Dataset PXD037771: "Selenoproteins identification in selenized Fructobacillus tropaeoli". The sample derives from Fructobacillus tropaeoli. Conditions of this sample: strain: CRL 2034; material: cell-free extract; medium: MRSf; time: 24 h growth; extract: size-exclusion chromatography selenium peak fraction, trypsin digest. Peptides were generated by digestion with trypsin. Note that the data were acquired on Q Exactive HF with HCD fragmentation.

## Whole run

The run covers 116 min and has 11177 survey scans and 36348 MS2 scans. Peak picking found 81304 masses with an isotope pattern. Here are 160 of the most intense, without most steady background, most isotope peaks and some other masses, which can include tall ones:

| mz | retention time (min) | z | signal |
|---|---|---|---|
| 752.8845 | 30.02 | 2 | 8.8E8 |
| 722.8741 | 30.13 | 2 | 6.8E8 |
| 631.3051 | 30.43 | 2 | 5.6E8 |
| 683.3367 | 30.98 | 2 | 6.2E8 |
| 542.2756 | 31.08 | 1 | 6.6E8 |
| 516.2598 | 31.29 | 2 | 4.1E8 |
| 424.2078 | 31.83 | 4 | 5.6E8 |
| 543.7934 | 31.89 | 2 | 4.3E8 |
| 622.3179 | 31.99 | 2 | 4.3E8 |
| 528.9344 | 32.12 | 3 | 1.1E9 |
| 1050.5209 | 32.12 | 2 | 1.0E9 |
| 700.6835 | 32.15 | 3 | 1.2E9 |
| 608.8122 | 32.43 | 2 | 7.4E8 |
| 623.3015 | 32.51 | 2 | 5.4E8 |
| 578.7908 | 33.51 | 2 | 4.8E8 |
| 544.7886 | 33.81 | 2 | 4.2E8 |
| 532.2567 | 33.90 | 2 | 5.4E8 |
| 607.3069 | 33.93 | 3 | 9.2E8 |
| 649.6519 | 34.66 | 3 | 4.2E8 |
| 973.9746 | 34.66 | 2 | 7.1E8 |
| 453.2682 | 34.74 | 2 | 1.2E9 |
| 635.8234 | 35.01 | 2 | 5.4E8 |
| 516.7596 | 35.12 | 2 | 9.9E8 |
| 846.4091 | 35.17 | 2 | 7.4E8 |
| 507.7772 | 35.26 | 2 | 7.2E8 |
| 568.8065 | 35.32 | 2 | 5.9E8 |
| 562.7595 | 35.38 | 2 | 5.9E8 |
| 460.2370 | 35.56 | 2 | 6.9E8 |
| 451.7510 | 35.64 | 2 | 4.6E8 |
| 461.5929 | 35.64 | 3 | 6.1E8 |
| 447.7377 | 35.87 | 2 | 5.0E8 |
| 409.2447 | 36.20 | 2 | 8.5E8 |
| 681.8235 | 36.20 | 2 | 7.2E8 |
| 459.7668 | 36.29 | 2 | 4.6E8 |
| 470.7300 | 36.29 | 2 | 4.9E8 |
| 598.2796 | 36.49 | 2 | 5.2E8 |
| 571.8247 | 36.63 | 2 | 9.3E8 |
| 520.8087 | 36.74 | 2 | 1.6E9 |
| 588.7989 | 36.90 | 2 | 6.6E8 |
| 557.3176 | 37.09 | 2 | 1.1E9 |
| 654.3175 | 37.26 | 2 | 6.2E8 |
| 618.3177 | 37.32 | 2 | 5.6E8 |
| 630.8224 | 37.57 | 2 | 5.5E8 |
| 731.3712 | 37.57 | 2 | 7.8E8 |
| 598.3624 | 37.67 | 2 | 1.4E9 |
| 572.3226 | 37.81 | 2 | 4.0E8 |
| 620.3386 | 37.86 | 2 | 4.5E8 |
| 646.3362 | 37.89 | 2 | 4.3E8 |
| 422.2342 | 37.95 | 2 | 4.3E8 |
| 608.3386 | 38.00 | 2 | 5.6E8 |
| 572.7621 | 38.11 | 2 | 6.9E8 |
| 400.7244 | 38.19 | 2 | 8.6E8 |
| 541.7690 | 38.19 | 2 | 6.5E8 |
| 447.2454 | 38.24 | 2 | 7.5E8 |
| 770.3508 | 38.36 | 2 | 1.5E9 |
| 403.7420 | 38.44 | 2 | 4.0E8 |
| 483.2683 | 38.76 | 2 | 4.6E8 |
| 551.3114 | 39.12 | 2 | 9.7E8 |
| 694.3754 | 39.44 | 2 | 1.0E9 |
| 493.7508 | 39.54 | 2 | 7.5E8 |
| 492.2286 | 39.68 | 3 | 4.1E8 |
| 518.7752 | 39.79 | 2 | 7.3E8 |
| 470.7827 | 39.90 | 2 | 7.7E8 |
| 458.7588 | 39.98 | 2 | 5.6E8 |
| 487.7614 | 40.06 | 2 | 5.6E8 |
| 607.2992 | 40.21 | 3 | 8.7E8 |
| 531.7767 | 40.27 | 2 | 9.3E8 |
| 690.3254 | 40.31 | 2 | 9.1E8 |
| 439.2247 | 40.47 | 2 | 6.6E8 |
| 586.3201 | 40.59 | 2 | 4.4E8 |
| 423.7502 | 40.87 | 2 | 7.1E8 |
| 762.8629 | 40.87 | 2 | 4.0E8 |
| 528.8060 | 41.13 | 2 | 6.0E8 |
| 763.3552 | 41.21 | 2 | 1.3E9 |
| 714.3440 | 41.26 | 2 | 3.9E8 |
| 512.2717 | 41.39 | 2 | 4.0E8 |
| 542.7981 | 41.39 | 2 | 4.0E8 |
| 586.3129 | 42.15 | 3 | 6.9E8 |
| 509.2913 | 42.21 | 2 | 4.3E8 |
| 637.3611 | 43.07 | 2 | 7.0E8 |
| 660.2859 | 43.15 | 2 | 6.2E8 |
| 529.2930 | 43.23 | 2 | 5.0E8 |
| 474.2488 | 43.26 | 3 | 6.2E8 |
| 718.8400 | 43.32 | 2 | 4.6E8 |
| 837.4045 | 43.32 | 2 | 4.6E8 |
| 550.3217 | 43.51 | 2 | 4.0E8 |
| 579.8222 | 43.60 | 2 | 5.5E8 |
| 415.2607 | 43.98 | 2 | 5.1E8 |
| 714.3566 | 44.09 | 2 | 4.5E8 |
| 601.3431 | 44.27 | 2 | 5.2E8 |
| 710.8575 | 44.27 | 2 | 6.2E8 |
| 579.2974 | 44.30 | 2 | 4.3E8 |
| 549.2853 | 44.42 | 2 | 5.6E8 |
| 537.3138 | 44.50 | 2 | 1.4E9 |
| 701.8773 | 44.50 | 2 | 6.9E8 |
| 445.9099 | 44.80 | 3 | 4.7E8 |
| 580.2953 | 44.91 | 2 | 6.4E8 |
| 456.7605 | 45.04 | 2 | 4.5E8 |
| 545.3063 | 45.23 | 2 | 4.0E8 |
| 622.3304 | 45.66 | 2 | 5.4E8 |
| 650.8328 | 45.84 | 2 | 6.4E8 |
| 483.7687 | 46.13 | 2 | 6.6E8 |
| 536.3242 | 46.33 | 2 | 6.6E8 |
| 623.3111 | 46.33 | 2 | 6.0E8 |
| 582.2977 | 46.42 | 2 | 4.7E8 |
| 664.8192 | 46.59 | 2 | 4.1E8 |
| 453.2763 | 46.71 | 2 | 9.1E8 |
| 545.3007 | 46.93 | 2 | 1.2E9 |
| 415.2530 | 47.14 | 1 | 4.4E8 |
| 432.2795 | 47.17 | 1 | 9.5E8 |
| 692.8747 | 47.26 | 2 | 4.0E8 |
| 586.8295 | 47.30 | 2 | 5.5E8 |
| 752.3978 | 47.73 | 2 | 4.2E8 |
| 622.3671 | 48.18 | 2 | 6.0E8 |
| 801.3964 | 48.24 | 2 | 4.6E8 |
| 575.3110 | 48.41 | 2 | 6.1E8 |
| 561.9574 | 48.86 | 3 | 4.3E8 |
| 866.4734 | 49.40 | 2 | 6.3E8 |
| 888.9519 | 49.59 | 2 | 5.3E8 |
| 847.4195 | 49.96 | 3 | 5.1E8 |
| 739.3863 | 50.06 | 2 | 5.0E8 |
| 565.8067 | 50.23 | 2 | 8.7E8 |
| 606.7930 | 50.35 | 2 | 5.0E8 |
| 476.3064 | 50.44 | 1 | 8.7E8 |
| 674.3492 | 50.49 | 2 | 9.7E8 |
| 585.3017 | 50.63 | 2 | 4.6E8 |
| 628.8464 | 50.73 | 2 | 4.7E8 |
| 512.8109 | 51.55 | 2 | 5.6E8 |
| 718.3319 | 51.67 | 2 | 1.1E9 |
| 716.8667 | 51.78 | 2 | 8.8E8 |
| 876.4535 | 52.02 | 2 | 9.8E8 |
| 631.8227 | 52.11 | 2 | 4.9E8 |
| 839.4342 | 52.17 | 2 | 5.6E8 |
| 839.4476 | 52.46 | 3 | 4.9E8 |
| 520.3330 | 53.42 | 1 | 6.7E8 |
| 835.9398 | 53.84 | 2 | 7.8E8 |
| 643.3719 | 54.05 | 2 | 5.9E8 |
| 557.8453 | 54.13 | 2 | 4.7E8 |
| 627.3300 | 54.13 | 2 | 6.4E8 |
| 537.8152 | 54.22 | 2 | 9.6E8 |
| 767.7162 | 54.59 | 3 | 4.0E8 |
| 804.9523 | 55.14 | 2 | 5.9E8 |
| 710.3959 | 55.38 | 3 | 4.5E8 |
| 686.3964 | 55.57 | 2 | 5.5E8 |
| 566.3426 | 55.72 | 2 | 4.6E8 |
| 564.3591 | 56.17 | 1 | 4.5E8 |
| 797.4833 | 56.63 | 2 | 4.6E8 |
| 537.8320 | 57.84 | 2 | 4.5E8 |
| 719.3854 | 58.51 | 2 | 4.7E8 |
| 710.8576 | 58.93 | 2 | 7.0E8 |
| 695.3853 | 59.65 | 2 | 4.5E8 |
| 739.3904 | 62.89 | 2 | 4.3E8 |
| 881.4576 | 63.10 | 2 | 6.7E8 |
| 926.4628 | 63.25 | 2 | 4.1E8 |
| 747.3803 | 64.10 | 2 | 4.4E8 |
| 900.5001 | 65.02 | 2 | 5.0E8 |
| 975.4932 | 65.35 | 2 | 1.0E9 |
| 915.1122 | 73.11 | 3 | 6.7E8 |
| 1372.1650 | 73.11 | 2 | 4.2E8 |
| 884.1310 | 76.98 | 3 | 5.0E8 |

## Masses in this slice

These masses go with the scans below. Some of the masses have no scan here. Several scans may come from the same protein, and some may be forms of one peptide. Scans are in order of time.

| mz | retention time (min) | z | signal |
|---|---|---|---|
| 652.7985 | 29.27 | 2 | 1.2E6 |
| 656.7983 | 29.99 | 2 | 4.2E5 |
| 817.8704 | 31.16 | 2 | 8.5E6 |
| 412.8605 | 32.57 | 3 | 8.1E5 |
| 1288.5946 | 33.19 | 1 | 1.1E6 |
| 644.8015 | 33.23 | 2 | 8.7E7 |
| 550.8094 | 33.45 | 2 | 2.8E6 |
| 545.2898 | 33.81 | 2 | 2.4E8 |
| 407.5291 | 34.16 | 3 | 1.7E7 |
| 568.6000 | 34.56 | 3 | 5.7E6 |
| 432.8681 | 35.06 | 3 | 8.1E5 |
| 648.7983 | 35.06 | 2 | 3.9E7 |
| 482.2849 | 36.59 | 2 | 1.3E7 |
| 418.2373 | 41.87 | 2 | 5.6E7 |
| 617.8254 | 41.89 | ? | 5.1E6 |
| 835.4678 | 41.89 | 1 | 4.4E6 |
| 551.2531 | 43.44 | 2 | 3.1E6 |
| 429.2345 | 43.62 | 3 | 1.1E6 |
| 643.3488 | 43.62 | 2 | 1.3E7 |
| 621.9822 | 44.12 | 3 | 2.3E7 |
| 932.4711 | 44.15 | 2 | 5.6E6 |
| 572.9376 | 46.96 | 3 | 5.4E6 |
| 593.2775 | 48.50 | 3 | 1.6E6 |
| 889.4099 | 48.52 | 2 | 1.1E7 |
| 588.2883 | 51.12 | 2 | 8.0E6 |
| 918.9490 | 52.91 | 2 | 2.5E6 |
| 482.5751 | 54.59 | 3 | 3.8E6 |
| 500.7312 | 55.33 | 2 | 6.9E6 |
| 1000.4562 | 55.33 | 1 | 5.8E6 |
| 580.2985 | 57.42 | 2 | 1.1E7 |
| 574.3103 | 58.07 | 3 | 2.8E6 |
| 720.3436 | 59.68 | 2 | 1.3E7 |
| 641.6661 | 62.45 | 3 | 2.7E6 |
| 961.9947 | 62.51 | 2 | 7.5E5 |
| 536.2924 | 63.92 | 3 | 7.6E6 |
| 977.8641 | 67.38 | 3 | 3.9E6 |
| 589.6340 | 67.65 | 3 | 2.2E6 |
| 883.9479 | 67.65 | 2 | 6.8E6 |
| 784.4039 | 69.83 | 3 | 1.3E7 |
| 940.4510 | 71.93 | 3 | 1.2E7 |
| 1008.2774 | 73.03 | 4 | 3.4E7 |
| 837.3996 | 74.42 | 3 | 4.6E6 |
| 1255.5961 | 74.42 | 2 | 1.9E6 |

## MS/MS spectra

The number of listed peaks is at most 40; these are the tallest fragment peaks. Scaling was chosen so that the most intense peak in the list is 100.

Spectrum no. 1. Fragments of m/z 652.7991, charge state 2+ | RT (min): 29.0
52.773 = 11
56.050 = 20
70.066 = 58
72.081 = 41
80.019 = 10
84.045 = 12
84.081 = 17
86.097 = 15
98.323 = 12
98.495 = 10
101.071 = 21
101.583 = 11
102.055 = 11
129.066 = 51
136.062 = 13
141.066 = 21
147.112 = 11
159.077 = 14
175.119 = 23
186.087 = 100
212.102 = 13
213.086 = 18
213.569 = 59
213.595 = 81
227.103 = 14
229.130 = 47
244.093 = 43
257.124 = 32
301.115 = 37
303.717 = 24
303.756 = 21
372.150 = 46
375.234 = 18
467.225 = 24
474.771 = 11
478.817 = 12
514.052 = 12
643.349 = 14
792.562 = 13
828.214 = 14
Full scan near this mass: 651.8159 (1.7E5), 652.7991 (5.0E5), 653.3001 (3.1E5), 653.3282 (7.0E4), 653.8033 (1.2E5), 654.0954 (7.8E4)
Possible sequences: {"AGGADPEM[+15.9949]NASLR": 0.99}
Labelled peaks:
186.087: b3
70.066: Imm-P
129.066: b2
229.130: a4
372.150: b5
244.093: internal GAD
301.115: internal GGAD
257.124: b4
467.225: y8++
175.119: y1
101.071: a2
375.234: y3
86.097: Imm-L/I
643.349: y6-CH4SO
84.045: Imm-E-H2O
102.055: Imm-E

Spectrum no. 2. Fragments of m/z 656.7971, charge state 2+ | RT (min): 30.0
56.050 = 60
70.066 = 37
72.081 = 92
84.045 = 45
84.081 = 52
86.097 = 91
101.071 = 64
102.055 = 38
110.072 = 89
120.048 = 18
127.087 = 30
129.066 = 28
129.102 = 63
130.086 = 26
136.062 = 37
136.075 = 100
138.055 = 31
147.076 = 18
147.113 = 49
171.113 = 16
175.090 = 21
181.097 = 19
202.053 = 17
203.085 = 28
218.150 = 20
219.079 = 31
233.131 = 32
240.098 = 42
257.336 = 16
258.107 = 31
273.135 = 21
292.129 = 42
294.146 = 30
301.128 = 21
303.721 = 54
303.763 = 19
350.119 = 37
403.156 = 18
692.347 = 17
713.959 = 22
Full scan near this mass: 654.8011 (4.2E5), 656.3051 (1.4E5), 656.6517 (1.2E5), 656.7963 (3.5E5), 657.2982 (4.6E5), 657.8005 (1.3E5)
Possible sequences: {"EQYQAGGLGDM[+15.9949]K": 0.90}
Labelled peaks:
136.075: Imm-Y
86.097: Imm-L/I
101.071: Imm-Q
129.102: y1-H2O
84.081: Imm-K-NH3
147.113: y1
84.045: Imm-E-H2O
240.098: b2-H2O
102.055: a1
258.107: b2
294.146: y2
130.086: y1-NH3
403.156: b3-H2O

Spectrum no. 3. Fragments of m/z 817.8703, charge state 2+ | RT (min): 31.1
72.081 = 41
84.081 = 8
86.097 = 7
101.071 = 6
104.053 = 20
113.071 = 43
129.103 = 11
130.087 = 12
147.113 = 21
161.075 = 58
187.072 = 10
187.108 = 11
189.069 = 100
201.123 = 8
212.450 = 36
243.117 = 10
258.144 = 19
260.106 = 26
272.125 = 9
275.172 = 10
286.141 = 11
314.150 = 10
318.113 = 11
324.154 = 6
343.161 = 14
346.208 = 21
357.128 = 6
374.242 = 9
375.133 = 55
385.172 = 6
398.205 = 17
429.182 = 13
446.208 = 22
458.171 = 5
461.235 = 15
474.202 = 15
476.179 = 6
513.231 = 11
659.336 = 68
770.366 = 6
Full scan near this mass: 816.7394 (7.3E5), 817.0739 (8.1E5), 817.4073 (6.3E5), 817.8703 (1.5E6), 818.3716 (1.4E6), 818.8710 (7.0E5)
Possible sequences: unidentified

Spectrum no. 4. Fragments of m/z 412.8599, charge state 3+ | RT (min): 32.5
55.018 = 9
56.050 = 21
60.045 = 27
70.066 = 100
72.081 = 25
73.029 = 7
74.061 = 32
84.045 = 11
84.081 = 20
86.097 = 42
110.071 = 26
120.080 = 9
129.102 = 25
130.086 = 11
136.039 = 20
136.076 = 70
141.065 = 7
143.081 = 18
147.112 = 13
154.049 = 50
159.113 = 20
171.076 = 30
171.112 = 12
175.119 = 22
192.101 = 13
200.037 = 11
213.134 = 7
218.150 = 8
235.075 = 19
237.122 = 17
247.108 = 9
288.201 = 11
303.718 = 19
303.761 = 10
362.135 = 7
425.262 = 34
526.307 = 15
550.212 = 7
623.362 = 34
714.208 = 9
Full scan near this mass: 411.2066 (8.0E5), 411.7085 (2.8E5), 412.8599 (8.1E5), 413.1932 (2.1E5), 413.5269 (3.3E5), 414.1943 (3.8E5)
Possible sequences: {"SM[+15.9949]YTDPTHIR": 0.99}
Labelled peaks:
70.066: Imm-P
136.076: Imm-Y
86.097: Imm-L/I
425.262: y3
623.362: y5
74.061: Imm-T
171.076: b2-CH4SO
60.045: a1
110.071: Imm-H
175.119: y1
235.075: b2
526.307: y4
288.201: y2
213.134: y3++
550.212: b5-CH4SO

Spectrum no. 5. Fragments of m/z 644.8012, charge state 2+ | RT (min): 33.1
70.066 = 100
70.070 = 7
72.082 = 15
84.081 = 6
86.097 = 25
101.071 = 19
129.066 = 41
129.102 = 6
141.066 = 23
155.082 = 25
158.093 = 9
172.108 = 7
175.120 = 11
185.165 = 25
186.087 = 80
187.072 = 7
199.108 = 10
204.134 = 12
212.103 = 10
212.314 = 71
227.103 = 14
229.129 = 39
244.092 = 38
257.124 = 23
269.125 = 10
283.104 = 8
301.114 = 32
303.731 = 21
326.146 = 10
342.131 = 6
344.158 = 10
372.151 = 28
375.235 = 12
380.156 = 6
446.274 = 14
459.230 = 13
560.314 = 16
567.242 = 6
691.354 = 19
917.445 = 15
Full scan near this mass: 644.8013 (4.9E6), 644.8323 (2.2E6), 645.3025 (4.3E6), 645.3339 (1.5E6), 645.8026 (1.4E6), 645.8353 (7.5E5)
Against scan 1, the neutral mass is about 16.00 Da lighter. Shared peaks include that scan's b2, b3, b4, b5, y1 and y3. Moved by the same mass, divided by the ion's charge: that scan's y8++ to 459.230.
Possible sequences: {"AGGADPEMNASLR": 0.99}
Labelled peaks:
70.066: Imm-P
186.087: b3
129.066: b2
229.129: a4
244.092: internal GAD
301.114: internal GGAD
372.151: b5
86.097: Imm-L/I
257.124: b4
691.354: y6
101.071: a2
560.314: y5
917.445: y8
446.274: y4
227.103: internal PE
459.230: y8++
375.235: y3
175.120: y1
344.158: a5
199.108: internal PE-CO
158.093: a3
187.072: internal AD
342.131: internal DPE

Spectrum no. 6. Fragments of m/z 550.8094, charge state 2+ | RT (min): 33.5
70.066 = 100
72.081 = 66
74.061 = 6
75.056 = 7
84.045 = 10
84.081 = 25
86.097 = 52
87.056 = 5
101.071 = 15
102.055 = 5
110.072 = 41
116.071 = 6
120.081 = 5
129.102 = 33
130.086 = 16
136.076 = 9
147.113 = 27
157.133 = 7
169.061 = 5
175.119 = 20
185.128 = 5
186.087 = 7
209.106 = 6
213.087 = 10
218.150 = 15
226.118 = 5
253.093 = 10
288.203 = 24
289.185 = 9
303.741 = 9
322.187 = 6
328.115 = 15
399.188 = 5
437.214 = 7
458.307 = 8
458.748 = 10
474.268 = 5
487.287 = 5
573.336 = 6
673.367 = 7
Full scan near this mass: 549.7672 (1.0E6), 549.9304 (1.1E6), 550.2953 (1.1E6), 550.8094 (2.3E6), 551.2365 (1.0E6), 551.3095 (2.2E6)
Possible sequences: {"LAHDLYVAAK": 0.99}
Labelled peaks:
72.081: Imm-V
86.097: Imm-L/I
110.072: Imm-H
129.102: y1-H2O
147.113: y1
84.081: Imm-K-NH3
130.086: y1-NH3
218.150: y2
253.093: internal HD
458.748: y8++
136.076: Imm-Y
289.185: y3
157.133: a2
437.214: b4
322.187: b3
185.128: b2

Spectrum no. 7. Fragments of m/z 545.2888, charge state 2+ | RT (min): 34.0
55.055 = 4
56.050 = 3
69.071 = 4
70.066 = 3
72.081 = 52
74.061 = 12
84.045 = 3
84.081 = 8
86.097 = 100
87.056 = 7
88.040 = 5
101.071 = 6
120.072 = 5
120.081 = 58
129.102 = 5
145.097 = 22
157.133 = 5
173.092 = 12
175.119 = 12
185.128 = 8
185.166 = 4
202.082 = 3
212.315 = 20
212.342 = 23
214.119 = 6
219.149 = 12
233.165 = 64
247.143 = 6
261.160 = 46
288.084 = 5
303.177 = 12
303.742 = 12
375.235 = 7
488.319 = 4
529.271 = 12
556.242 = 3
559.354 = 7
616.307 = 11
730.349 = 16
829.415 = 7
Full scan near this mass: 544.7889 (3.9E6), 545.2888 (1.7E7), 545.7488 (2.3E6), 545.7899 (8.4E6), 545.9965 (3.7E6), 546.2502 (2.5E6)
Possible sequences: {"IFVNSPEQR": 0.99}
Labelled peaks:
86.097: Imm-L/I
233.165: a2
120.081: Imm-F
72.081: Imm-V
261.160: b2
730.349: y6
219.149: internal FV-CO
529.271: y4
303.177: y2
175.119: y1
616.307: y5
829.415: y7
87.056: Imm-N
101.071: Imm-Q
214.119: internal VN
247.143: internal FV
70.066: Imm-P
202.082: internal NS
84.045: Imm-E-H2O

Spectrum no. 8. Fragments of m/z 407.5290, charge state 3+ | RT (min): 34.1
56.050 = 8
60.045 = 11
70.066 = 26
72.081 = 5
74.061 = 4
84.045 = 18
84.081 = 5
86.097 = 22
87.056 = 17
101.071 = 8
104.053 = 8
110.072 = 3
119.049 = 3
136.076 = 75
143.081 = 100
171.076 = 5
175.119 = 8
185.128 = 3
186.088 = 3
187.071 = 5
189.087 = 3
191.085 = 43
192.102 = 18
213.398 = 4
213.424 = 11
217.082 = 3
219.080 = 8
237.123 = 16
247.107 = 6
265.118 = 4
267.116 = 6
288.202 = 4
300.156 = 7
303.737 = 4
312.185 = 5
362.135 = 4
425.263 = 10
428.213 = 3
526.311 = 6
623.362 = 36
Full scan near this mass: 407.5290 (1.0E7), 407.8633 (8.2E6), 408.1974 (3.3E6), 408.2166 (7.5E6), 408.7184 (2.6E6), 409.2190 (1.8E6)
Compared with scan 4, the neutral mass is about 15.99 Da lighter. Shared peaks include scan 4's y1, y2, y3, y4 and y5. Moved by the same mass: scan 4's b2 to 219.080.
Possible sequences: {"SMYTDPTHIR": 0.99}
Labelled peaks:
136.076: Imm-Y
191.085: a2
623.362: y5
70.066: Imm-P
86.097: Imm-L/I
237.123: internal YT-CO
60.045: a1
425.263: y3
104.053: Imm-M
175.119: y1
219.080: b2
526.311: y4
247.107: internal YT-H2O
312.185: y5++
265.118: internal YT
74.061: Imm-T
288.202: y2
110.072: Imm-H
189.087: internal TD-CO
217.082: internal TD

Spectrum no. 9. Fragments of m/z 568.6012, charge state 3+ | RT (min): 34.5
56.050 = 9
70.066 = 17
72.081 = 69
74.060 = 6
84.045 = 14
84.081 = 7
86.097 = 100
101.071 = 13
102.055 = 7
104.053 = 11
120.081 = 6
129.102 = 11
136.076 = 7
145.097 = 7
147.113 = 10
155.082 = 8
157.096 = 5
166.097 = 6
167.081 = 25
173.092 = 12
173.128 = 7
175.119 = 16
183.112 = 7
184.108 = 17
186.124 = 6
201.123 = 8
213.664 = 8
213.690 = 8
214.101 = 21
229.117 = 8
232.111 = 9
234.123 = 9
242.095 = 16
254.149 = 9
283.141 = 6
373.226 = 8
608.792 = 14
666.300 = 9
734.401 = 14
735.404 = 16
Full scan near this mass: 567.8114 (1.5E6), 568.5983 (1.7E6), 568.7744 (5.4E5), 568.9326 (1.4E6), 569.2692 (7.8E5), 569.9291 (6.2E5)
Possible sequences: unknown

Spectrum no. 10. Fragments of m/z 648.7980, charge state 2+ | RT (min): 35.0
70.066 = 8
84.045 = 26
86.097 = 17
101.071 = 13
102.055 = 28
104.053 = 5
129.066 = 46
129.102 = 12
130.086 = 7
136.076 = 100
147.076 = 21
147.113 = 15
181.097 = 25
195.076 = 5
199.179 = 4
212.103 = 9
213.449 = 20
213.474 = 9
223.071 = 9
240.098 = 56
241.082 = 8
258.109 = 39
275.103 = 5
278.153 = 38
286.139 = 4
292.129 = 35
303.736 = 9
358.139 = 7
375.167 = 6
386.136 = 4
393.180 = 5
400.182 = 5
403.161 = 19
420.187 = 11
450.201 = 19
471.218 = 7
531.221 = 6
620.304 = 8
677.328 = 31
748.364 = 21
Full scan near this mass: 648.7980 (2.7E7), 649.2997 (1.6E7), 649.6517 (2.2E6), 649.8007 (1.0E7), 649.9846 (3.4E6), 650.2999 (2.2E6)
Relative to scan 2, this peptide measures about 16.00 Da lighter. Shared peaks include scan 2's b2 and y1. Moved by the same mass: scan 2's y2 to 278.153.
Possible sequences: {"EQYQAGGLGDMK": 0.99}
Labelled peaks:
136.076: Imm-Y
240.098: b2-H2O
129.066: internal AG
258.109: b2
278.153: y2
292.129: internal QY
677.328: y7
102.055: a1
84.045: Imm-E-H2O
748.364: y8
403.161: b3-H2O
450.201: y4
86.097: Imm-L/I
147.113: y1
101.071: Imm-Q
129.102: y1-H2O
420.187: internal QYQ
241.082: b2-NH3
620.304: y6
130.086: y1-NH3
531.221: b4-H2O
375.167: y3-H2O
393.180: y3
104.053: Imm-M
286.139: internal LGD

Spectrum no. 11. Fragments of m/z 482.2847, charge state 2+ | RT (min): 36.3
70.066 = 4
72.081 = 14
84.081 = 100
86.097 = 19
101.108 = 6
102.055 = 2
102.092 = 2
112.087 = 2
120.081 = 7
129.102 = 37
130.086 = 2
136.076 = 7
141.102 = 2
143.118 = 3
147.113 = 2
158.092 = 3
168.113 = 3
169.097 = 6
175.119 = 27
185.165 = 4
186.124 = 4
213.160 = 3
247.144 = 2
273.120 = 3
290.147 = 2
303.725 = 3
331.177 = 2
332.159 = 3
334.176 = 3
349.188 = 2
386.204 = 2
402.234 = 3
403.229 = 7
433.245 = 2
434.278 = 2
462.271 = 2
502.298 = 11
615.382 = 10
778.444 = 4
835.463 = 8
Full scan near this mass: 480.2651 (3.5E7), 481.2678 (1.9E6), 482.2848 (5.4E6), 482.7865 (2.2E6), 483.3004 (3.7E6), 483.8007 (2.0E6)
Possible sequences: {"KGYLVIDR": 0.99}
Labelled peaks:
84.081: Imm-K-NH3
175.119: y1
86.097: Imm-L/I
72.081: Imm-V
502.298: y4
615.382: y5
835.463: y7
403.229: y3
136.076: Imm-Y
101.108: a1
169.097: b2-NH3
185.165: internal LV-CO
186.124: b2
778.444: y6
334.176: internal GYL
332.159: b3-NH3
158.092: y1-NH3
168.113: b2-H2O
273.120: y2-NH3
213.160: internal LV
349.188: b3
434.278: a4
462.271: b4
386.204: y3-NH3
433.245: internal GYLV
331.177: b3-H2O
112.087: Imm-R-NH3
290.147: y2

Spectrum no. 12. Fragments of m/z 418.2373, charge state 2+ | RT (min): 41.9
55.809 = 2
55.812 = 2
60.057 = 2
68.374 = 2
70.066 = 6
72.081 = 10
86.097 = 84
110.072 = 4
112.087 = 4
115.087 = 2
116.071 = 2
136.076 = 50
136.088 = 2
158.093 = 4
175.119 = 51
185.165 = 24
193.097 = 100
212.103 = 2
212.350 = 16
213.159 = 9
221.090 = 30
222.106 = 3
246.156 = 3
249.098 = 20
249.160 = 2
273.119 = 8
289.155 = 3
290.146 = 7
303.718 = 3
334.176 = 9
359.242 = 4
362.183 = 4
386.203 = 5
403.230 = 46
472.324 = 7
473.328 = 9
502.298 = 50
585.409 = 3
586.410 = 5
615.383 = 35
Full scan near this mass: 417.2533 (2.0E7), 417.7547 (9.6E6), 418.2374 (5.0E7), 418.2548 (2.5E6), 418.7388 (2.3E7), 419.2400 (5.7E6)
Relative to scan 11, the neutral mass is about 128.09 Da lighter. Recurring here: that scan's y1, y2, y3, y4 and y5. Shifted by that mass: that scan's b3 to 221.090 (b2 here), b4 to 334.176 (b3 here).
Possible sequences: {"GYLVIDR": 0.99}
Labelled peaks:
193.097: a2
86.097: Imm-L/I
175.119: y1
502.298: y4
136.076: Imm-Y
403.230: y3
615.383: y5
221.090: b2
185.165: internal LV-CO
72.081: Imm-V
334.176: b3
213.159: internal LV
273.119: y2-NH3
290.146: y2
386.203: y3-NH3
158.093: y1-NH3
112.087: Imm-R-NH3

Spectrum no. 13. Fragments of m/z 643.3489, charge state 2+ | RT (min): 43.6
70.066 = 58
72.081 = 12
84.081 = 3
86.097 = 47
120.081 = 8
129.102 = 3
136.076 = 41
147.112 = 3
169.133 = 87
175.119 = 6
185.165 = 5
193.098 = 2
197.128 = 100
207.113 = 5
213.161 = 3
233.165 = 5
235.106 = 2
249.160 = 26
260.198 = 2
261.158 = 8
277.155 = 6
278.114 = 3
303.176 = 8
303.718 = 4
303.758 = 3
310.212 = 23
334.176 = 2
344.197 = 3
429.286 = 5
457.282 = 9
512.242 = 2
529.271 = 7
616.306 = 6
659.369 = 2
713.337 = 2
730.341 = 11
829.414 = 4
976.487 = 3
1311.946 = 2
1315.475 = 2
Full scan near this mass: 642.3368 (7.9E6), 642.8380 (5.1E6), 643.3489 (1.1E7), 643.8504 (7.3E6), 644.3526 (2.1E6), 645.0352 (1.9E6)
Relative to scan 7, this peptide measures about 196.12 Da heavier. The peaks in common include scan 7's y1, y2, y4, y5, y6 and y7. Shifted by that mass: that scan's b2 to 457.282 (b4 here).
Possible sequences: {"PVIFVNSPEQR": 0.99}
Labelled peaks:
197.128: b2
169.133: a2
70.066: Imm-P
86.097: Imm-L/I
310.212: b3
72.081: Imm-V
730.341: y6
457.282: b4
303.176: y2
261.158: internal IF
120.081: Imm-F
529.271: y4
175.119: y1
616.306: y5
233.165: internal IF-CO
429.286: a4
185.165: internal VI-CO
829.414: y7
976.487: y8
213.161: internal VI
512.242: y4-NH3

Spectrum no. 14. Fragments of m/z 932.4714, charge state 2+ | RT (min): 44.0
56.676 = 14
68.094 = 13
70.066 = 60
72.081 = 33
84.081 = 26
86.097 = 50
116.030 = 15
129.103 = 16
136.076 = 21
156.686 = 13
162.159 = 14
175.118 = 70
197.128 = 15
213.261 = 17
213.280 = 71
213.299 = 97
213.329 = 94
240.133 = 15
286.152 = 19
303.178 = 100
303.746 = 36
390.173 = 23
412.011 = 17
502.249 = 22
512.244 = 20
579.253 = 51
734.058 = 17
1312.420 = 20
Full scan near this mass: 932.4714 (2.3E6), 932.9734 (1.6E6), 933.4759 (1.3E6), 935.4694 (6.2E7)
Possible sequences: {"GDSYRPVIFVNSPEQR": 0.60, "none of these": 0.40}
Labelled peaks:
303.178: y2
175.118: y1
70.066: Imm-P
579.253: b5
86.097: Imm-L/I
72.081: Imm-V
136.076: Imm-Y
512.244: y4-NH3
286.152: y2-NH3
197.128: internal PV

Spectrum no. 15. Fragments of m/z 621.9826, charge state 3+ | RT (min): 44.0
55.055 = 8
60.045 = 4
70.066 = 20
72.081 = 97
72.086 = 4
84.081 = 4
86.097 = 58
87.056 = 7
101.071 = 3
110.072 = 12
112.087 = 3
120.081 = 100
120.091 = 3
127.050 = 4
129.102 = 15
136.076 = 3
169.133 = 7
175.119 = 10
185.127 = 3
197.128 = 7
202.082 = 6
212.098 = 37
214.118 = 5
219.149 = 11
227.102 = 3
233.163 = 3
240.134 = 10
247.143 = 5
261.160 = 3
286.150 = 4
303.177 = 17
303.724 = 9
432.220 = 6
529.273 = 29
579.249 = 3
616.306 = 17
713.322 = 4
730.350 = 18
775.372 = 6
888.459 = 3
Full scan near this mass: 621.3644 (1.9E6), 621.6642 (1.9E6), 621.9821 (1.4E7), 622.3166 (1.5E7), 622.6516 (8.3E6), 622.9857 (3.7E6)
Against scan 13, this peptide measures about 578.24 Da heavier. The peaks in common include scan 13's y1, y2, y4, y5 and y6. Shifted by that mass: scan 13's b2 to 775.372 (b7 here), b3 to 888.459 (b8 here).
Possible sequences: {"GDSYRPVIFVNSPEQR": 0.99}
Labelled peaks:
120.081: Imm-F
72.081: Imm-V
86.097: Imm-L/I
529.273: y4
70.066: Imm-P
730.350: y6
616.306: y5
303.177: y2
219.149: internal FV-CO
175.119: y1
197.128: internal PV
87.056: Imm-N
169.133: internal PV-CO
432.220: y3
775.372: b7
202.082: internal NS
214.118: internal VN
247.143: internal FV
286.150: y2-NH3
60.045: Imm-S
713.322: y6-NH3
233.163: internal IF-CO
136.076: Imm-Y
101.071: Imm-Q
888.459: b8
227.102: internal PE
112.087: Imm-R-NH3
261.160: internal IF
579.249: b5

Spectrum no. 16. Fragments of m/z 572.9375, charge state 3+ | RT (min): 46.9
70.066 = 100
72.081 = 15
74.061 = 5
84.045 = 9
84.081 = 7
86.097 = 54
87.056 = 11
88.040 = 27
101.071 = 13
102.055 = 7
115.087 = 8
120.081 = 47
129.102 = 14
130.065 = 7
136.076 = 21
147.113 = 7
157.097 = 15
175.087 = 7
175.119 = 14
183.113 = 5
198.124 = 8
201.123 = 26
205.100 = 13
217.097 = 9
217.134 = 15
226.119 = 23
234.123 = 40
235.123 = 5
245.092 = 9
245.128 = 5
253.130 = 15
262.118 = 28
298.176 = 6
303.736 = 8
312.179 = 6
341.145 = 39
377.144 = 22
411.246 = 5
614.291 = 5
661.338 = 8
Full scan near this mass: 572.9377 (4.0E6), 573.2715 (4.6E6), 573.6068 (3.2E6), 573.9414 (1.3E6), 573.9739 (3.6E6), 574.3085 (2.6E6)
Possible sequences: no confident match

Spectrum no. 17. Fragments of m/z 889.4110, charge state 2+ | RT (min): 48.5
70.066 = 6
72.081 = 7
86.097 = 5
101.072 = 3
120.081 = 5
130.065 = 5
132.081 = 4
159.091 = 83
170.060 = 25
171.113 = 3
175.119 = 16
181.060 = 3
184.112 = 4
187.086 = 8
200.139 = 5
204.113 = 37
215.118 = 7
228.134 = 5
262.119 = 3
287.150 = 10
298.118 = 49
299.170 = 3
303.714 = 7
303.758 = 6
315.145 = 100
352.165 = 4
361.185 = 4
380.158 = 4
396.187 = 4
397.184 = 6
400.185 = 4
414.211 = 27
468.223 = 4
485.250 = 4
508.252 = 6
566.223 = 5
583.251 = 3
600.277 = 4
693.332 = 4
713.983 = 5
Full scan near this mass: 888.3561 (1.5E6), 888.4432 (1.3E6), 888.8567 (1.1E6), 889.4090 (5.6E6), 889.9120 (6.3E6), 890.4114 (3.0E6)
Possible sequences: {"WQVADPTDATGQFADR": 0.99}
Labelled peaks:
315.145: b2
159.091: Imm-W
298.118: b2-NH3
414.211: b3
175.119: y1
287.150: a2
72.081: Imm-V
70.066: Imm-P
397.184: b3-NH3
508.252: y4
120.081: Imm-F
200.139: internal QV-CO
228.134: internal QV
693.332: y6
600.277: b5
485.250: b4
468.223: b4-NH3
361.185: y3
171.113: internal VA
299.170: internal QVA
101.072: Imm-Q
583.251: b5-NH3

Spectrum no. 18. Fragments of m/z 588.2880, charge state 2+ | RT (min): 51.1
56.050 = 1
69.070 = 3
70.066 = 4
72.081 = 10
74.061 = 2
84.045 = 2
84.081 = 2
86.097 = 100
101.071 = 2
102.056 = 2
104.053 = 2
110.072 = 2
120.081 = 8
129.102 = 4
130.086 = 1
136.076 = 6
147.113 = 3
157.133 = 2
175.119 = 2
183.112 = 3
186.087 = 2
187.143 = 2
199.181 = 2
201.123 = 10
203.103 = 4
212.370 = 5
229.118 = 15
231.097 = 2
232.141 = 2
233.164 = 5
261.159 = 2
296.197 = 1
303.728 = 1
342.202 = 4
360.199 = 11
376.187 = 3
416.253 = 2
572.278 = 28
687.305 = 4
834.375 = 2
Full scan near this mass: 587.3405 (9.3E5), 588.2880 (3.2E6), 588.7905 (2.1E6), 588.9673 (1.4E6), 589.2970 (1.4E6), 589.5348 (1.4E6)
Possible sequences: {"LDIFDPDQGR": 0.99}
Labelled peaks:
86.097: Imm-L/I
572.278: y5
229.118: b2
360.199: y3
201.123: a2
120.081: Imm-F
233.164: internal IF-CO
70.066: Imm-P
687.305: y6
342.202: b3
376.187: internal DIF
261.159: internal IF
175.119: y1
84.045: Imm-Q-NH3
101.071: Imm-Q
186.087: internal QG
834.375: y7
232.141: y2

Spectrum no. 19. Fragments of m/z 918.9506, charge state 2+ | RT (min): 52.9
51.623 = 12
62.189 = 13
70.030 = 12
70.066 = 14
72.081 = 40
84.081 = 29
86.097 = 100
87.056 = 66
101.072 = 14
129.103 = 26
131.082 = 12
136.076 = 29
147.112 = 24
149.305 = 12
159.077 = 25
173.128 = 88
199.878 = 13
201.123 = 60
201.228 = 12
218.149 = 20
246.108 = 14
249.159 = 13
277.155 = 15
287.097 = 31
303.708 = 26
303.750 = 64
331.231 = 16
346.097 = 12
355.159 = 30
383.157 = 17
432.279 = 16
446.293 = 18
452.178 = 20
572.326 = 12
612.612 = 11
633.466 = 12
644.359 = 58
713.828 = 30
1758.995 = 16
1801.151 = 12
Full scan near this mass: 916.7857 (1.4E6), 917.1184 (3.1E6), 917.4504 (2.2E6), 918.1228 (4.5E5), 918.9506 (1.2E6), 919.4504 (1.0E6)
Possible sequences: {"SLNN[+0.9840]GIYLSDDPDTLAK": 0.60, "SLN[+0.9840]NGIYLSDDPDTLAK": 0.05, "none of these": 0.35}
Labelled peaks (best match):
86.097: Imm-L/I
173.128: a2
87.056: Imm-N
201.123: b2
644.359: y6
287.097: internal NN[+0.9840]G
136.076: Imm-Y
84.081: Imm-K-NH3
129.103: y1-H2O
147.112: y1
218.149: y2
432.279: y4
331.231: y3
277.155: internal IY
70.066: Imm-P
249.159: internal IY-CO

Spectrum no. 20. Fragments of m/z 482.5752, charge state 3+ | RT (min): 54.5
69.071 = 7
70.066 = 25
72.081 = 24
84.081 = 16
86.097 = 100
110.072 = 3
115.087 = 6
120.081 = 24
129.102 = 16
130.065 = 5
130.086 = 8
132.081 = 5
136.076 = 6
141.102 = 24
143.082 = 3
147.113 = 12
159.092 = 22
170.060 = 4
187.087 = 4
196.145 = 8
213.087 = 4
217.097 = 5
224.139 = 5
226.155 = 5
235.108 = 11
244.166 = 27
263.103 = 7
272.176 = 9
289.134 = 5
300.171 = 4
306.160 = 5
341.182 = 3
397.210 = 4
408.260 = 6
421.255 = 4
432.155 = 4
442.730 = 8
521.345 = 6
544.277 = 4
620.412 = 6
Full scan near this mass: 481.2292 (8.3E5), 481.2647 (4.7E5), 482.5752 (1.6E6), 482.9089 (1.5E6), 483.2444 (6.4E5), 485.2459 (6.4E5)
Possible sequences: {"IWFDPDKFSYK": 0.98}
Labelled peaks:
86.097: Imm-L/I
70.066: Imm-P
120.081: Imm-F
159.092: Imm-W
129.102: y1-H2O
84.081: Imm-K-NH3
147.113: y1
235.108: internal FS
272.176: a2
130.086: y1-NH3
442.730: y7++
263.103: internal FD
136.076: Imm-Y
217.097: internal FS-H2O
300.171: b2
213.087: internal DP
544.277: y4
397.210: y3
341.182: internal PDK

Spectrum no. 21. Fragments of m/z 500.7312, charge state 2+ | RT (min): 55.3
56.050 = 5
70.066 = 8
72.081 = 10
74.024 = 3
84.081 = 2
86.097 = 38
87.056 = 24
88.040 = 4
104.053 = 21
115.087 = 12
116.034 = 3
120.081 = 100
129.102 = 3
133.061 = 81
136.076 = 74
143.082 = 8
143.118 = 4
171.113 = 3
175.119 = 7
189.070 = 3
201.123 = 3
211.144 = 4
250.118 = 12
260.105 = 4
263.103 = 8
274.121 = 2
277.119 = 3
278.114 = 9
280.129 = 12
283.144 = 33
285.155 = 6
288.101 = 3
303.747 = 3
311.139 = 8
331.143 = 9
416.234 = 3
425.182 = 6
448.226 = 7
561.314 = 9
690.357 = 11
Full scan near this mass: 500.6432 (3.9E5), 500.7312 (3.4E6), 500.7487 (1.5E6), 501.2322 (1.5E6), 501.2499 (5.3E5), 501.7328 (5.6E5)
Possible sequences: {"AAMGINYFN": 0.99}
Labelled peaks:
120.081: Imm-F
133.061: y1
136.076: Imm-Y
86.097: Imm-L/I
283.144: internal YF-CO
87.056: Imm-N
104.053: Imm-M
280.129: y2
115.087: a2
250.118: internal NY-CO
331.143: b4
278.114: internal NY
311.139: internal YF
143.082: b2
263.103: y2-NH3
425.182: y3-H2O
285.155: internal GIN
260.105: internal AMG
143.118: internal GI-CO
171.113: internal GI
189.070: internal MG
116.034: y1-NH3
274.121: b3

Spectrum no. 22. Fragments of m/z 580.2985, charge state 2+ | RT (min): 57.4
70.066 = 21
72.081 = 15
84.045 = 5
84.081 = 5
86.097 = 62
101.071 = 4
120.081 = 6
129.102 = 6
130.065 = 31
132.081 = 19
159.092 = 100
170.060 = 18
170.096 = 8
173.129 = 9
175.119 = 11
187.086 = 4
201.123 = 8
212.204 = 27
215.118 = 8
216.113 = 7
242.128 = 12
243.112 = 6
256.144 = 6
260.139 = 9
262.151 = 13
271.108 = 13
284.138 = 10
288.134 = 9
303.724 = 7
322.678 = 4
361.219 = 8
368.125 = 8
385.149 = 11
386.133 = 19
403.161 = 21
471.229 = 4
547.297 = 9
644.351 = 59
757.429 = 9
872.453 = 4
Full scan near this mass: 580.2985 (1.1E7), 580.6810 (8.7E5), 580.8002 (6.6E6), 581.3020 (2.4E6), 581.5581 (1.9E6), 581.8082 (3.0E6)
Possible sequences: unknown

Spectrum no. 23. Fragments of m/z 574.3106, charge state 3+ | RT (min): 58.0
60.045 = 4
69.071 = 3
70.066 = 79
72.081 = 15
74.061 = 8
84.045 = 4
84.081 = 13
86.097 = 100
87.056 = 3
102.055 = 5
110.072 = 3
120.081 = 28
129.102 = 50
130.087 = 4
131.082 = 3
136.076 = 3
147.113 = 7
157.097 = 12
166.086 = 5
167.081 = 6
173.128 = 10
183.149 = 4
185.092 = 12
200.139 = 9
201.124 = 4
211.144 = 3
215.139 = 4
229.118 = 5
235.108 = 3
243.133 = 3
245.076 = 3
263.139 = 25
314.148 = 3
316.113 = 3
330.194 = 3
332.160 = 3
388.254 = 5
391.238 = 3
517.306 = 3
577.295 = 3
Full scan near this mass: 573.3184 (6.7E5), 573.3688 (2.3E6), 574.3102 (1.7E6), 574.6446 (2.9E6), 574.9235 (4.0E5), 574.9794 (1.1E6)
Possible sequences: {"FDKPILTSIEDAKPF": 0.30, "none of these": 0.70}
Labelled peaks:
86.097: Imm-L/I
70.066: Imm-P
120.081: Imm-F
263.139: y2
84.081: Imm-K-NH3
173.128: internal SI-CO
200.139: internal AK
74.061: Imm-T
166.086: y1
102.055: Imm-E
60.045: Imm-S
215.139: internal LT
201.124: internal SI
183.149: internal PI-CO
84.045: Imm-E-H2O
235.108: a2
316.113: internal EDA
211.144: internal PI
577.295: y5
243.133: internal IE
391.238: y3
245.076: internal ED

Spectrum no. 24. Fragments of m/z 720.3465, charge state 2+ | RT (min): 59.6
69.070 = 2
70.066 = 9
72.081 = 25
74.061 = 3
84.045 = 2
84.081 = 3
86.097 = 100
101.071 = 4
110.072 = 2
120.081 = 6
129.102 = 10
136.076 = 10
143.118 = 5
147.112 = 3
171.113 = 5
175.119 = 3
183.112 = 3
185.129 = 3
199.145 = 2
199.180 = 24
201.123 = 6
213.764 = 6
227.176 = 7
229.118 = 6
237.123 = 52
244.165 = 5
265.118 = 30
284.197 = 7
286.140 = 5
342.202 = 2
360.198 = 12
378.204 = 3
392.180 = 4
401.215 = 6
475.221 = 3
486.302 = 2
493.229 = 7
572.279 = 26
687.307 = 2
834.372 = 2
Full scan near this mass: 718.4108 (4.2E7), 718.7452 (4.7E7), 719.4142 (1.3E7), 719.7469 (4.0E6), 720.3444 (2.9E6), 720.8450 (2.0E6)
Relative to scan 18, the neutral mass is about 264.12 Da heavier. Recurring here: that scan's y1, y3, y5, y6 and y7. Shifted by that mass: scan 18's b2 to 493.229 (b4 here).
Possible sequences: {"TYLDIFDPDQGR": 0.99}
Labelled peaks:
86.097: Imm-L/I
237.123: a2
265.118: b2
572.279: y5
360.198: y3
136.076: Imm-Y
70.066: Imm-P
493.229: b4
201.123: internal LD-CO
120.081: Imm-F
229.118: internal LD
101.071: Imm-Q
392.180: internal YLD
378.204: b3
74.061: a1
475.221: y4
175.119: y1
834.372: y7
687.307: y6
84.045: Imm-Q-NH3
342.202: internal LDI

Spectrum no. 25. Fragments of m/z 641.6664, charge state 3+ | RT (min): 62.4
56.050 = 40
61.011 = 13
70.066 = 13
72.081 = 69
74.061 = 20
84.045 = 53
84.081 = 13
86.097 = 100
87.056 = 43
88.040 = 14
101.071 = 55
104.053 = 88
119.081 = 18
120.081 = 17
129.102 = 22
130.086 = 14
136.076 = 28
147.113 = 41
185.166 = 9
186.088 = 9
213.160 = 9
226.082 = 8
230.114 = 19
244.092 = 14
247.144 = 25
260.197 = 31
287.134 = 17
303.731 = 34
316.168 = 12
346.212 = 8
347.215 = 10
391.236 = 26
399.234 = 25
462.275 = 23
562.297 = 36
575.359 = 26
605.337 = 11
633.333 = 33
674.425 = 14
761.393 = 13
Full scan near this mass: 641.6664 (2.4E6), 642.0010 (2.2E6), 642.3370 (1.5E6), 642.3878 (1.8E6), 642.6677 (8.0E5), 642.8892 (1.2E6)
Possible sequences: {"RLEYAQNMDQVLAMLK": 0.99}
Labelled peaks:
86.097: Imm-L/I
104.053: Imm-M
72.081: Imm-V
101.071: Imm-Q
84.045: Imm-E-H2O
87.056: Imm-N
147.113: y1
562.297: b4
633.333: b5
260.197: y2
136.076: Imm-Y
575.359: y5
391.236: y3
399.234: b3
462.275: y4
129.102: y1-H2O
74.061: y1++
130.086: y1-NH3
244.092: internal DQ
88.040: Imm-D
674.425: y6
761.393: b6
84.081: Imm-K-NH3
316.168: internal LAM
605.337: a5
185.166: internal VL-CO
213.160: internal VL

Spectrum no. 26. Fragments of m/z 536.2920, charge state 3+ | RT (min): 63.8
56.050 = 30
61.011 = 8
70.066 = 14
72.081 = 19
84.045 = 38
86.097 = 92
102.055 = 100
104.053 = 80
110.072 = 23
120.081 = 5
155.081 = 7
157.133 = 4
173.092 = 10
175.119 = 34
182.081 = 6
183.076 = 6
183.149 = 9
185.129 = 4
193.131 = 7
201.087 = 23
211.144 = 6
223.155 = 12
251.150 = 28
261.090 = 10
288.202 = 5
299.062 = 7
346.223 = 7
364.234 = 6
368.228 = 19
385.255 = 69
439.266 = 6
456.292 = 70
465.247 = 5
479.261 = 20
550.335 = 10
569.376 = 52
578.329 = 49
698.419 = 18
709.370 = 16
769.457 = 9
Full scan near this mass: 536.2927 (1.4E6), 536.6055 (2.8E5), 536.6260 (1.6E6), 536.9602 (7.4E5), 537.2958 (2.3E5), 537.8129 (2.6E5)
Possible sequences: {"HLLDVMEAELAPIR": 0.99}
Labelled peaks:
102.055: Imm-E
86.097: Imm-L/I
104.053: Imm-M
456.292: y4
385.255: y3
569.376: y5
578.329: b5
84.045: Imm-E-H2O
175.119: y1
251.150: b2
201.087: internal EA
110.072: Imm-H
479.261: b4
368.228: y3-NH3
72.081: Imm-V
698.419: y6
709.370: b6
70.066: Imm-P
223.155: a2
261.090: internal ME
173.092: internal EA-CO
550.335: a5
183.149: internal PI-CO
769.457: y7
346.223: b3-H2O
193.131: y3++
183.076: internal EA-H2O
439.266: y4-NH3
211.144: internal PI
364.234: b3
288.202: y2
185.129: internal LA
157.133: internal LA-CO

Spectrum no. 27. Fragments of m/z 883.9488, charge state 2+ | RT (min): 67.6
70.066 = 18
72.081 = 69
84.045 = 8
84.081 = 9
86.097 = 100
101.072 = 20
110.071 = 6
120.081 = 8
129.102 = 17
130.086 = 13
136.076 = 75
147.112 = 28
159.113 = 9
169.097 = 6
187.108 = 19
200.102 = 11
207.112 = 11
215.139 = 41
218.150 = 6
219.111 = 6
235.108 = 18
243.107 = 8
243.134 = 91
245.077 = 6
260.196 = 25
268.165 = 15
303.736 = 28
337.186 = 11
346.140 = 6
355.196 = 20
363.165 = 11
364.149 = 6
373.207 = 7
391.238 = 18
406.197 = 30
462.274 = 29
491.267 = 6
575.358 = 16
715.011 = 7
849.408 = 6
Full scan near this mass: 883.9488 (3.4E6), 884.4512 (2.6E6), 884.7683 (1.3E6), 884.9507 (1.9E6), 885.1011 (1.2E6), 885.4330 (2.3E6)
Against scan 25, the neutral mass is about 156.09 Da lighter. The peaks in common include scan 25's y1, y2, y3, y4 and y5. Shifted by that mass: scan 25's b3 to 243.134 (b2 here), b4 to 406.197 (b3 here).
Possible sequences: {"LEYAQNMDQVLAMLK": 0.99}
Labelled peaks:
86.097: Imm-L/I
243.134: b2
136.076: Imm-Y
72.081: Imm-V
215.139: a2
406.197: b3
462.274: y4
147.112: y1
260.196: y2
101.072: Imm-Q
235.108: internal YA
391.238: y3
129.102: y1-H2O
575.358: y5
130.086: y1-NH3
363.165: internal YAQ
207.112: internal YA-CO
200.102: internal AQ
84.081: Imm-K-NH3
84.045: Imm-E-H2O
243.107: internal QN
346.140: internal EYA-H2O
364.149: internal EYA

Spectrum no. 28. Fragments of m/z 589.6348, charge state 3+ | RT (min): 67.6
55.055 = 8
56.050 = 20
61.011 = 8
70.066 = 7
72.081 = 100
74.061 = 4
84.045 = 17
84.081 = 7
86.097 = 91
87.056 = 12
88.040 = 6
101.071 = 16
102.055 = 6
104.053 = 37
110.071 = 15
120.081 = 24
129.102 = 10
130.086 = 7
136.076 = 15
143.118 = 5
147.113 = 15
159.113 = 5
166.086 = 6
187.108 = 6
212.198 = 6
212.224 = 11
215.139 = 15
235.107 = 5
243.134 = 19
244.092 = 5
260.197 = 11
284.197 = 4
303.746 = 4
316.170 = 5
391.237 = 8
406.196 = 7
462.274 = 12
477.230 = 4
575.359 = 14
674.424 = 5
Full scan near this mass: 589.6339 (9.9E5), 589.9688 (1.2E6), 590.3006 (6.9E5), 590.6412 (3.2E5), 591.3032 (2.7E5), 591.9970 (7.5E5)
The same neutral mass as scan 27, in a different charge state and at about the same time. Shared peaks include scan 27's b2, b3, y1, y2, y3, y4 and y5.
Possible sequences: {"LEYAQNMDQVLAMLK": 0.99}
Labelled peaks:
72.081: Imm-V
86.097: Imm-L/I
104.053: Imm-M
243.134: b2
84.045: Imm-E-H2O
101.071: Imm-Q
215.139: a2
136.076: Imm-Y
147.113: y1
575.359: y5
462.274: y4
87.056: Imm-N
260.197: y2
129.102: y1-H2O
391.237: y3
406.196: b3
130.086: y1-NH3
84.081: Imm-K-NH3
102.055: Imm-E
88.040: Imm-D
674.424: y6
244.092: internal DQ
316.170: internal LAM
235.107: internal YA
284.197: internal VLA
477.230: b4
74.061: y1++

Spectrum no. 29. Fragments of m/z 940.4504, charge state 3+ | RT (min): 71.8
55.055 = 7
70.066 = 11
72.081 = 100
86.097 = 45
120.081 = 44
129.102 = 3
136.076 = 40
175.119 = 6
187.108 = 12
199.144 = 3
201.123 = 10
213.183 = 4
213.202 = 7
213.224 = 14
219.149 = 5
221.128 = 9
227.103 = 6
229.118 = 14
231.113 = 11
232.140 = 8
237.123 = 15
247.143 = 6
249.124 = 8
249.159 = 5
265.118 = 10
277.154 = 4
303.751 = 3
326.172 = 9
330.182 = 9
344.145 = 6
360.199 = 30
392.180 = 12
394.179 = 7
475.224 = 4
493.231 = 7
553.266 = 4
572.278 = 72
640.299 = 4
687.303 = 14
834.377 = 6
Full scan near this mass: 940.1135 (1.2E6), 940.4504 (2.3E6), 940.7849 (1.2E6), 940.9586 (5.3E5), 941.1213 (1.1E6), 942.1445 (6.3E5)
Possible sequences: {"VEDPGHVEGNVVFTYLDIFDPDQGR as its M+1 isotope": 0.90}
Labelled peaks:
72.081: Imm-V
572.278: y5
86.097: Imm-L/I
120.081: Imm-F
136.076: Imm-Y
360.199: y3
237.123: internal TY-CO
687.303: y6
229.118: b2
392.180: internal YLD
231.113: internal FT-H2O
70.066: Imm-P
201.123: a2
265.118: internal TY
221.128: internal FT-CO
232.140: y2
249.124: internal FT
493.231: internal TYLD
175.119: y1
834.377: y7
247.143: internal VF
344.145: b3
219.149: internal VF-CO
249.159: internal YL-CO
475.224: y4
277.154: internal YL
199.144: internal VV

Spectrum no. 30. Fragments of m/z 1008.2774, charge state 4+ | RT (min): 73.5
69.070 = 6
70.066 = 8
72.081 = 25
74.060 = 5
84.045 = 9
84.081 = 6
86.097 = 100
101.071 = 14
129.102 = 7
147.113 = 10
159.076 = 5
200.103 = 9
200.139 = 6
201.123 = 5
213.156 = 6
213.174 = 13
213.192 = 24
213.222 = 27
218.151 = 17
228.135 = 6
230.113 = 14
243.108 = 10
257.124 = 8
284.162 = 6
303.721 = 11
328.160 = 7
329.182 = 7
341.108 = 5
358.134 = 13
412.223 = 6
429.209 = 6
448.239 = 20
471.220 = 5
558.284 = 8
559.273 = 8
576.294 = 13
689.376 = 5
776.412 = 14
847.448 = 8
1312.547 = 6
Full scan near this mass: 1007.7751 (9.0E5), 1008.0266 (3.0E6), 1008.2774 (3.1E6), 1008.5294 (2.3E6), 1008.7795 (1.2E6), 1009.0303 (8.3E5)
Possible sequences: unknown

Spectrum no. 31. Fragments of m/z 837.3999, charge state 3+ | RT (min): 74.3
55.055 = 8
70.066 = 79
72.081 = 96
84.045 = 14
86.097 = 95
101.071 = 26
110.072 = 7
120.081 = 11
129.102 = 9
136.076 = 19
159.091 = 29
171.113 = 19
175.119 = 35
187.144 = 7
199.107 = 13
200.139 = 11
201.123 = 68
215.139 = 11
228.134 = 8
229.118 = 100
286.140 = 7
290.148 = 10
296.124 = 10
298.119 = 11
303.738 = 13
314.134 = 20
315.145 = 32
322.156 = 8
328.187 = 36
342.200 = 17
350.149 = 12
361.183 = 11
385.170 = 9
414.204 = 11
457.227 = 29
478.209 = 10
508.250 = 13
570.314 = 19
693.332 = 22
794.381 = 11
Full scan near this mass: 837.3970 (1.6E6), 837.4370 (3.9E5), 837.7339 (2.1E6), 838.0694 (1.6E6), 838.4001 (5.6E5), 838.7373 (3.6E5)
Against scan 17, this peptide measures about 732.37 Da heavier. Shared peaks include that scan's y1, y3, y4 and y6.
Possible sequences: {"DLVELYWQVADPTDATGQFADR": 0.90}
Labelled peaks:
229.118: b2
72.081: Imm-V
86.097: Imm-L/I
70.066: Imm-P
201.123: a2
328.187: b3
175.119: y1
315.145: internal WQ
457.227: b4
159.091: Imm-W
101.071: Imm-Q
693.332: y6
314.134: internal DPT
171.113: internal VA
136.076: Imm-Y
570.314: b5
342.200: internal LVE
84.045: Imm-E-H2O
508.250: y4
199.107: internal PT
350.149: internal YW
200.139: internal QV-CO
120.081: Imm-F
361.183: y3
794.381: y7
290.148: y2
296.124: internal DPT-H2O
478.209: internal YWQ
385.170: internal ADPT
228.134: internal QV
322.156: internal YW-CO
286.140: internal VAD

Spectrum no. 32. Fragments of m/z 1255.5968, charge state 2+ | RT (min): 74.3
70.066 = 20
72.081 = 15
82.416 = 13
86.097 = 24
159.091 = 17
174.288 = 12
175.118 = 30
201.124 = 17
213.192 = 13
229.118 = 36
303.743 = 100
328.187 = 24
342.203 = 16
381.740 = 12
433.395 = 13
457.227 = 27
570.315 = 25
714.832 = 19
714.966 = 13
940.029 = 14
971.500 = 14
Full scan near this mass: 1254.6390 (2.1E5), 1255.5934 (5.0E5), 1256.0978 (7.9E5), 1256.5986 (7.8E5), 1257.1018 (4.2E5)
Same neutral mass as scan 31, in a different charge state and at about the same time. The peaks in common include scan 31's b2, b3, b4, b5 and y1.
Possible sequences: {"DLVELYWQVADPTDATGQFADR": 0.60, "none of these": 0.40}
Labelled peaks:
229.118: b2
175.118: y1
457.227: b4
570.315: b5
86.097: Imm-L/I
328.187: b3
70.066: Imm-P
201.124: a2
159.091: Imm-W
342.203: internal LVE
72.081: Imm-V

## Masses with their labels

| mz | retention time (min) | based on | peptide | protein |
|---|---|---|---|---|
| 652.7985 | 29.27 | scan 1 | AGGADPEM[+15.9949]NASLR | Probable transcriptional regulatory protein FTRO_0012340 (A0A3F3H6B3) |
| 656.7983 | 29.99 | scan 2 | EQYQAGGLGDM[+15.9949]K | Tryptophan--tRNA ligase (A0ABM9MVX5) |
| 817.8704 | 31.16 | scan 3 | unknown | - |
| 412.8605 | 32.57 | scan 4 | SM[+15.9949]YTDPTHIR | Tryptophan--tRNA ligase (A0ABM9MVX5) |
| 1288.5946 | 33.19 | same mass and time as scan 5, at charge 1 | AGGADPEMNASLR | Probable transcriptional regulatory protein FTRO_0012340 (A0A3F3H6B3) |
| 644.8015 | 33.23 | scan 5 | AGGADPEMNASLR | Probable transcriptional regulatory protein FTRO_0012340 (A0A3F3H6B3) |
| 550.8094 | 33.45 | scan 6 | LAHDLYVAAK | Probable transcriptional regulatory protein FTRO_0012340 (A0A3F3H6B3) |
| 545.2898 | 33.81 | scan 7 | IFVNSPEQR | msrA |
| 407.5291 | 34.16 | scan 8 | SMYTDPTHIR | Tryptophan--tRNA ligase (A0ABM9MVX5) |
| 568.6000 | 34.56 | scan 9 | unknown | - |
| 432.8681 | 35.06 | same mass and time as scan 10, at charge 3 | EQYQAGGLGDMK | Tryptophan--tRNA ligase (A0ABM9MVX5) |
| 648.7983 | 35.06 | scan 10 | EQYQAGGLGDMK | Tryptophan--tRNA ligase (A0ABM9MVX5) |
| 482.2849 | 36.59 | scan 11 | KGYLVIDR | Probable transcriptional regulatory protein FTRO_0012340 (A0A3F3H6B3) |
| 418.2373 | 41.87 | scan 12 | GYLVIDR | Probable transcriptional regulatory protein FTRO_0012340 (A0A3F3H6B3) |
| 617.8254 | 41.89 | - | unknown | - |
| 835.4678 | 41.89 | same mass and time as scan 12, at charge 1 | GYLVIDR | Probable transcriptional regulatory protein FTRO_0012340 (A0A3F3H6B3) |
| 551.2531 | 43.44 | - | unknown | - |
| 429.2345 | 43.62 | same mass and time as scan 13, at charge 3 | PVIFVNSPEQR | msrA |
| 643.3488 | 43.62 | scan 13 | PVIFVNSPEQR | msrA |
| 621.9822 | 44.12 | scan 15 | GDSYRPVIFVNSPEQR | msrA |
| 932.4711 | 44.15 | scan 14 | GDSYRPVIFVNSPEQR (uncertain) | msrA, if the peptide is right |
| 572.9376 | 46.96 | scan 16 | unknown | - |
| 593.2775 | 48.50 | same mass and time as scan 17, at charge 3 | WQVADPTDATGQFADR | msrA |
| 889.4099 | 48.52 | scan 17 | WQVADPTDATGQFADR | msrA |
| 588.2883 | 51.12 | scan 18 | LDIFDPDQGR | Tryptophan--tRNA ligase (A0ABM9MVX5) |
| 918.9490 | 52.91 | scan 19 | SLNN[+0.9840]GIYLSDDPDTLAK (uncertain) | Tryptophan--tRNA ligase (A0ABM9MVX5), if the peptide is right |
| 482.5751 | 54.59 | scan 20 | IWFDPDKFSYK | msrA |
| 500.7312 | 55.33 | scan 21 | AAMGINYFN | Tryptophan--tRNA ligase (A0ABM9MVX5) |
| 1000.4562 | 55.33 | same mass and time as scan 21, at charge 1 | AAMGINYFN | Tryptophan--tRNA ligase (A0ABM9MVX5) |
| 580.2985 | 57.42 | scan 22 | unknown | - |
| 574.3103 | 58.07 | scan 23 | FDKPILTSIEDAKPF (only a guess) | msrA, if the peptide is right |
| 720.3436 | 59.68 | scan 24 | TYLDIFDPDQGR | Tryptophan--tRNA ligase (A0ABM9MVX5) |
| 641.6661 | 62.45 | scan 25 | RLEYAQNMDQVLAMLK | Tryptophan--tRNA ligase (A0ABM9MVX5) |
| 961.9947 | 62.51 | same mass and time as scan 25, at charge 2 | RLEYAQNMDQVLAMLK | Tryptophan--tRNA ligase (A0ABM9MVX5) |
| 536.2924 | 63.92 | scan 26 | HLLDVMEAELAPIR | Tryptophan--tRNA ligase (A0ABM9MVX5) |
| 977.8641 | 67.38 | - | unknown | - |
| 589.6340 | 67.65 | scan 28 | LEYAQNMDQVLAMLK | Tryptophan--tRNA ligase (A0ABM9MVX5) |
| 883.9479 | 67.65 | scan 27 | LEYAQNMDQVLAMLK | Tryptophan--tRNA ligase (A0ABM9MVX5) |
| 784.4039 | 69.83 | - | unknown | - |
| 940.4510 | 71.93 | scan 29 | VEDPGHVEGNVVFTYLDIFDPDQGR as its M+1 isotope | Tryptophan--tRNA ligase (A0ABM9MVX5) |
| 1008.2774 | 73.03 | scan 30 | unknown | - |
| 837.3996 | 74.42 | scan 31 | DLVELYWQVADPTDATGQFADR | msrA |
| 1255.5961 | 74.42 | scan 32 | DLVELYWQVADPTDATGQFADR (uncertain) | msrA, if the peptide is right |

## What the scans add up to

- Scans 1, 5, 6, 11 and 12: 4 peptides of Probable transcriptional regulatory protein FTRO_0012340 (FTRO_0012340, A0A3F3H6B3). These scans cover residues 28-50 and 136-143 of its 241 residues.
- Scans 2, 4, 8, 10, 18, 21, 24, 25, 26, 27, 28 and 29: 9 peptides of Tryptophan--tRNA ligase (R53137_KAKDMLNK_00957, A0ABM9MVX5). These scans cover residues 225-259, 265-276, 280-293, 296-311 and 330-338 of its 338 residues. Scan 19 may belong here too.
- Scans 7, 13, 15, 17, 20 and 31: 6 peptides of Peptide methionine sulfoxide reductase MsrA (msrA, A0A3F3HDE3). These scans cover residues 59-107 of its 173 residues. Scans 14, 23 and 32 may belong here too.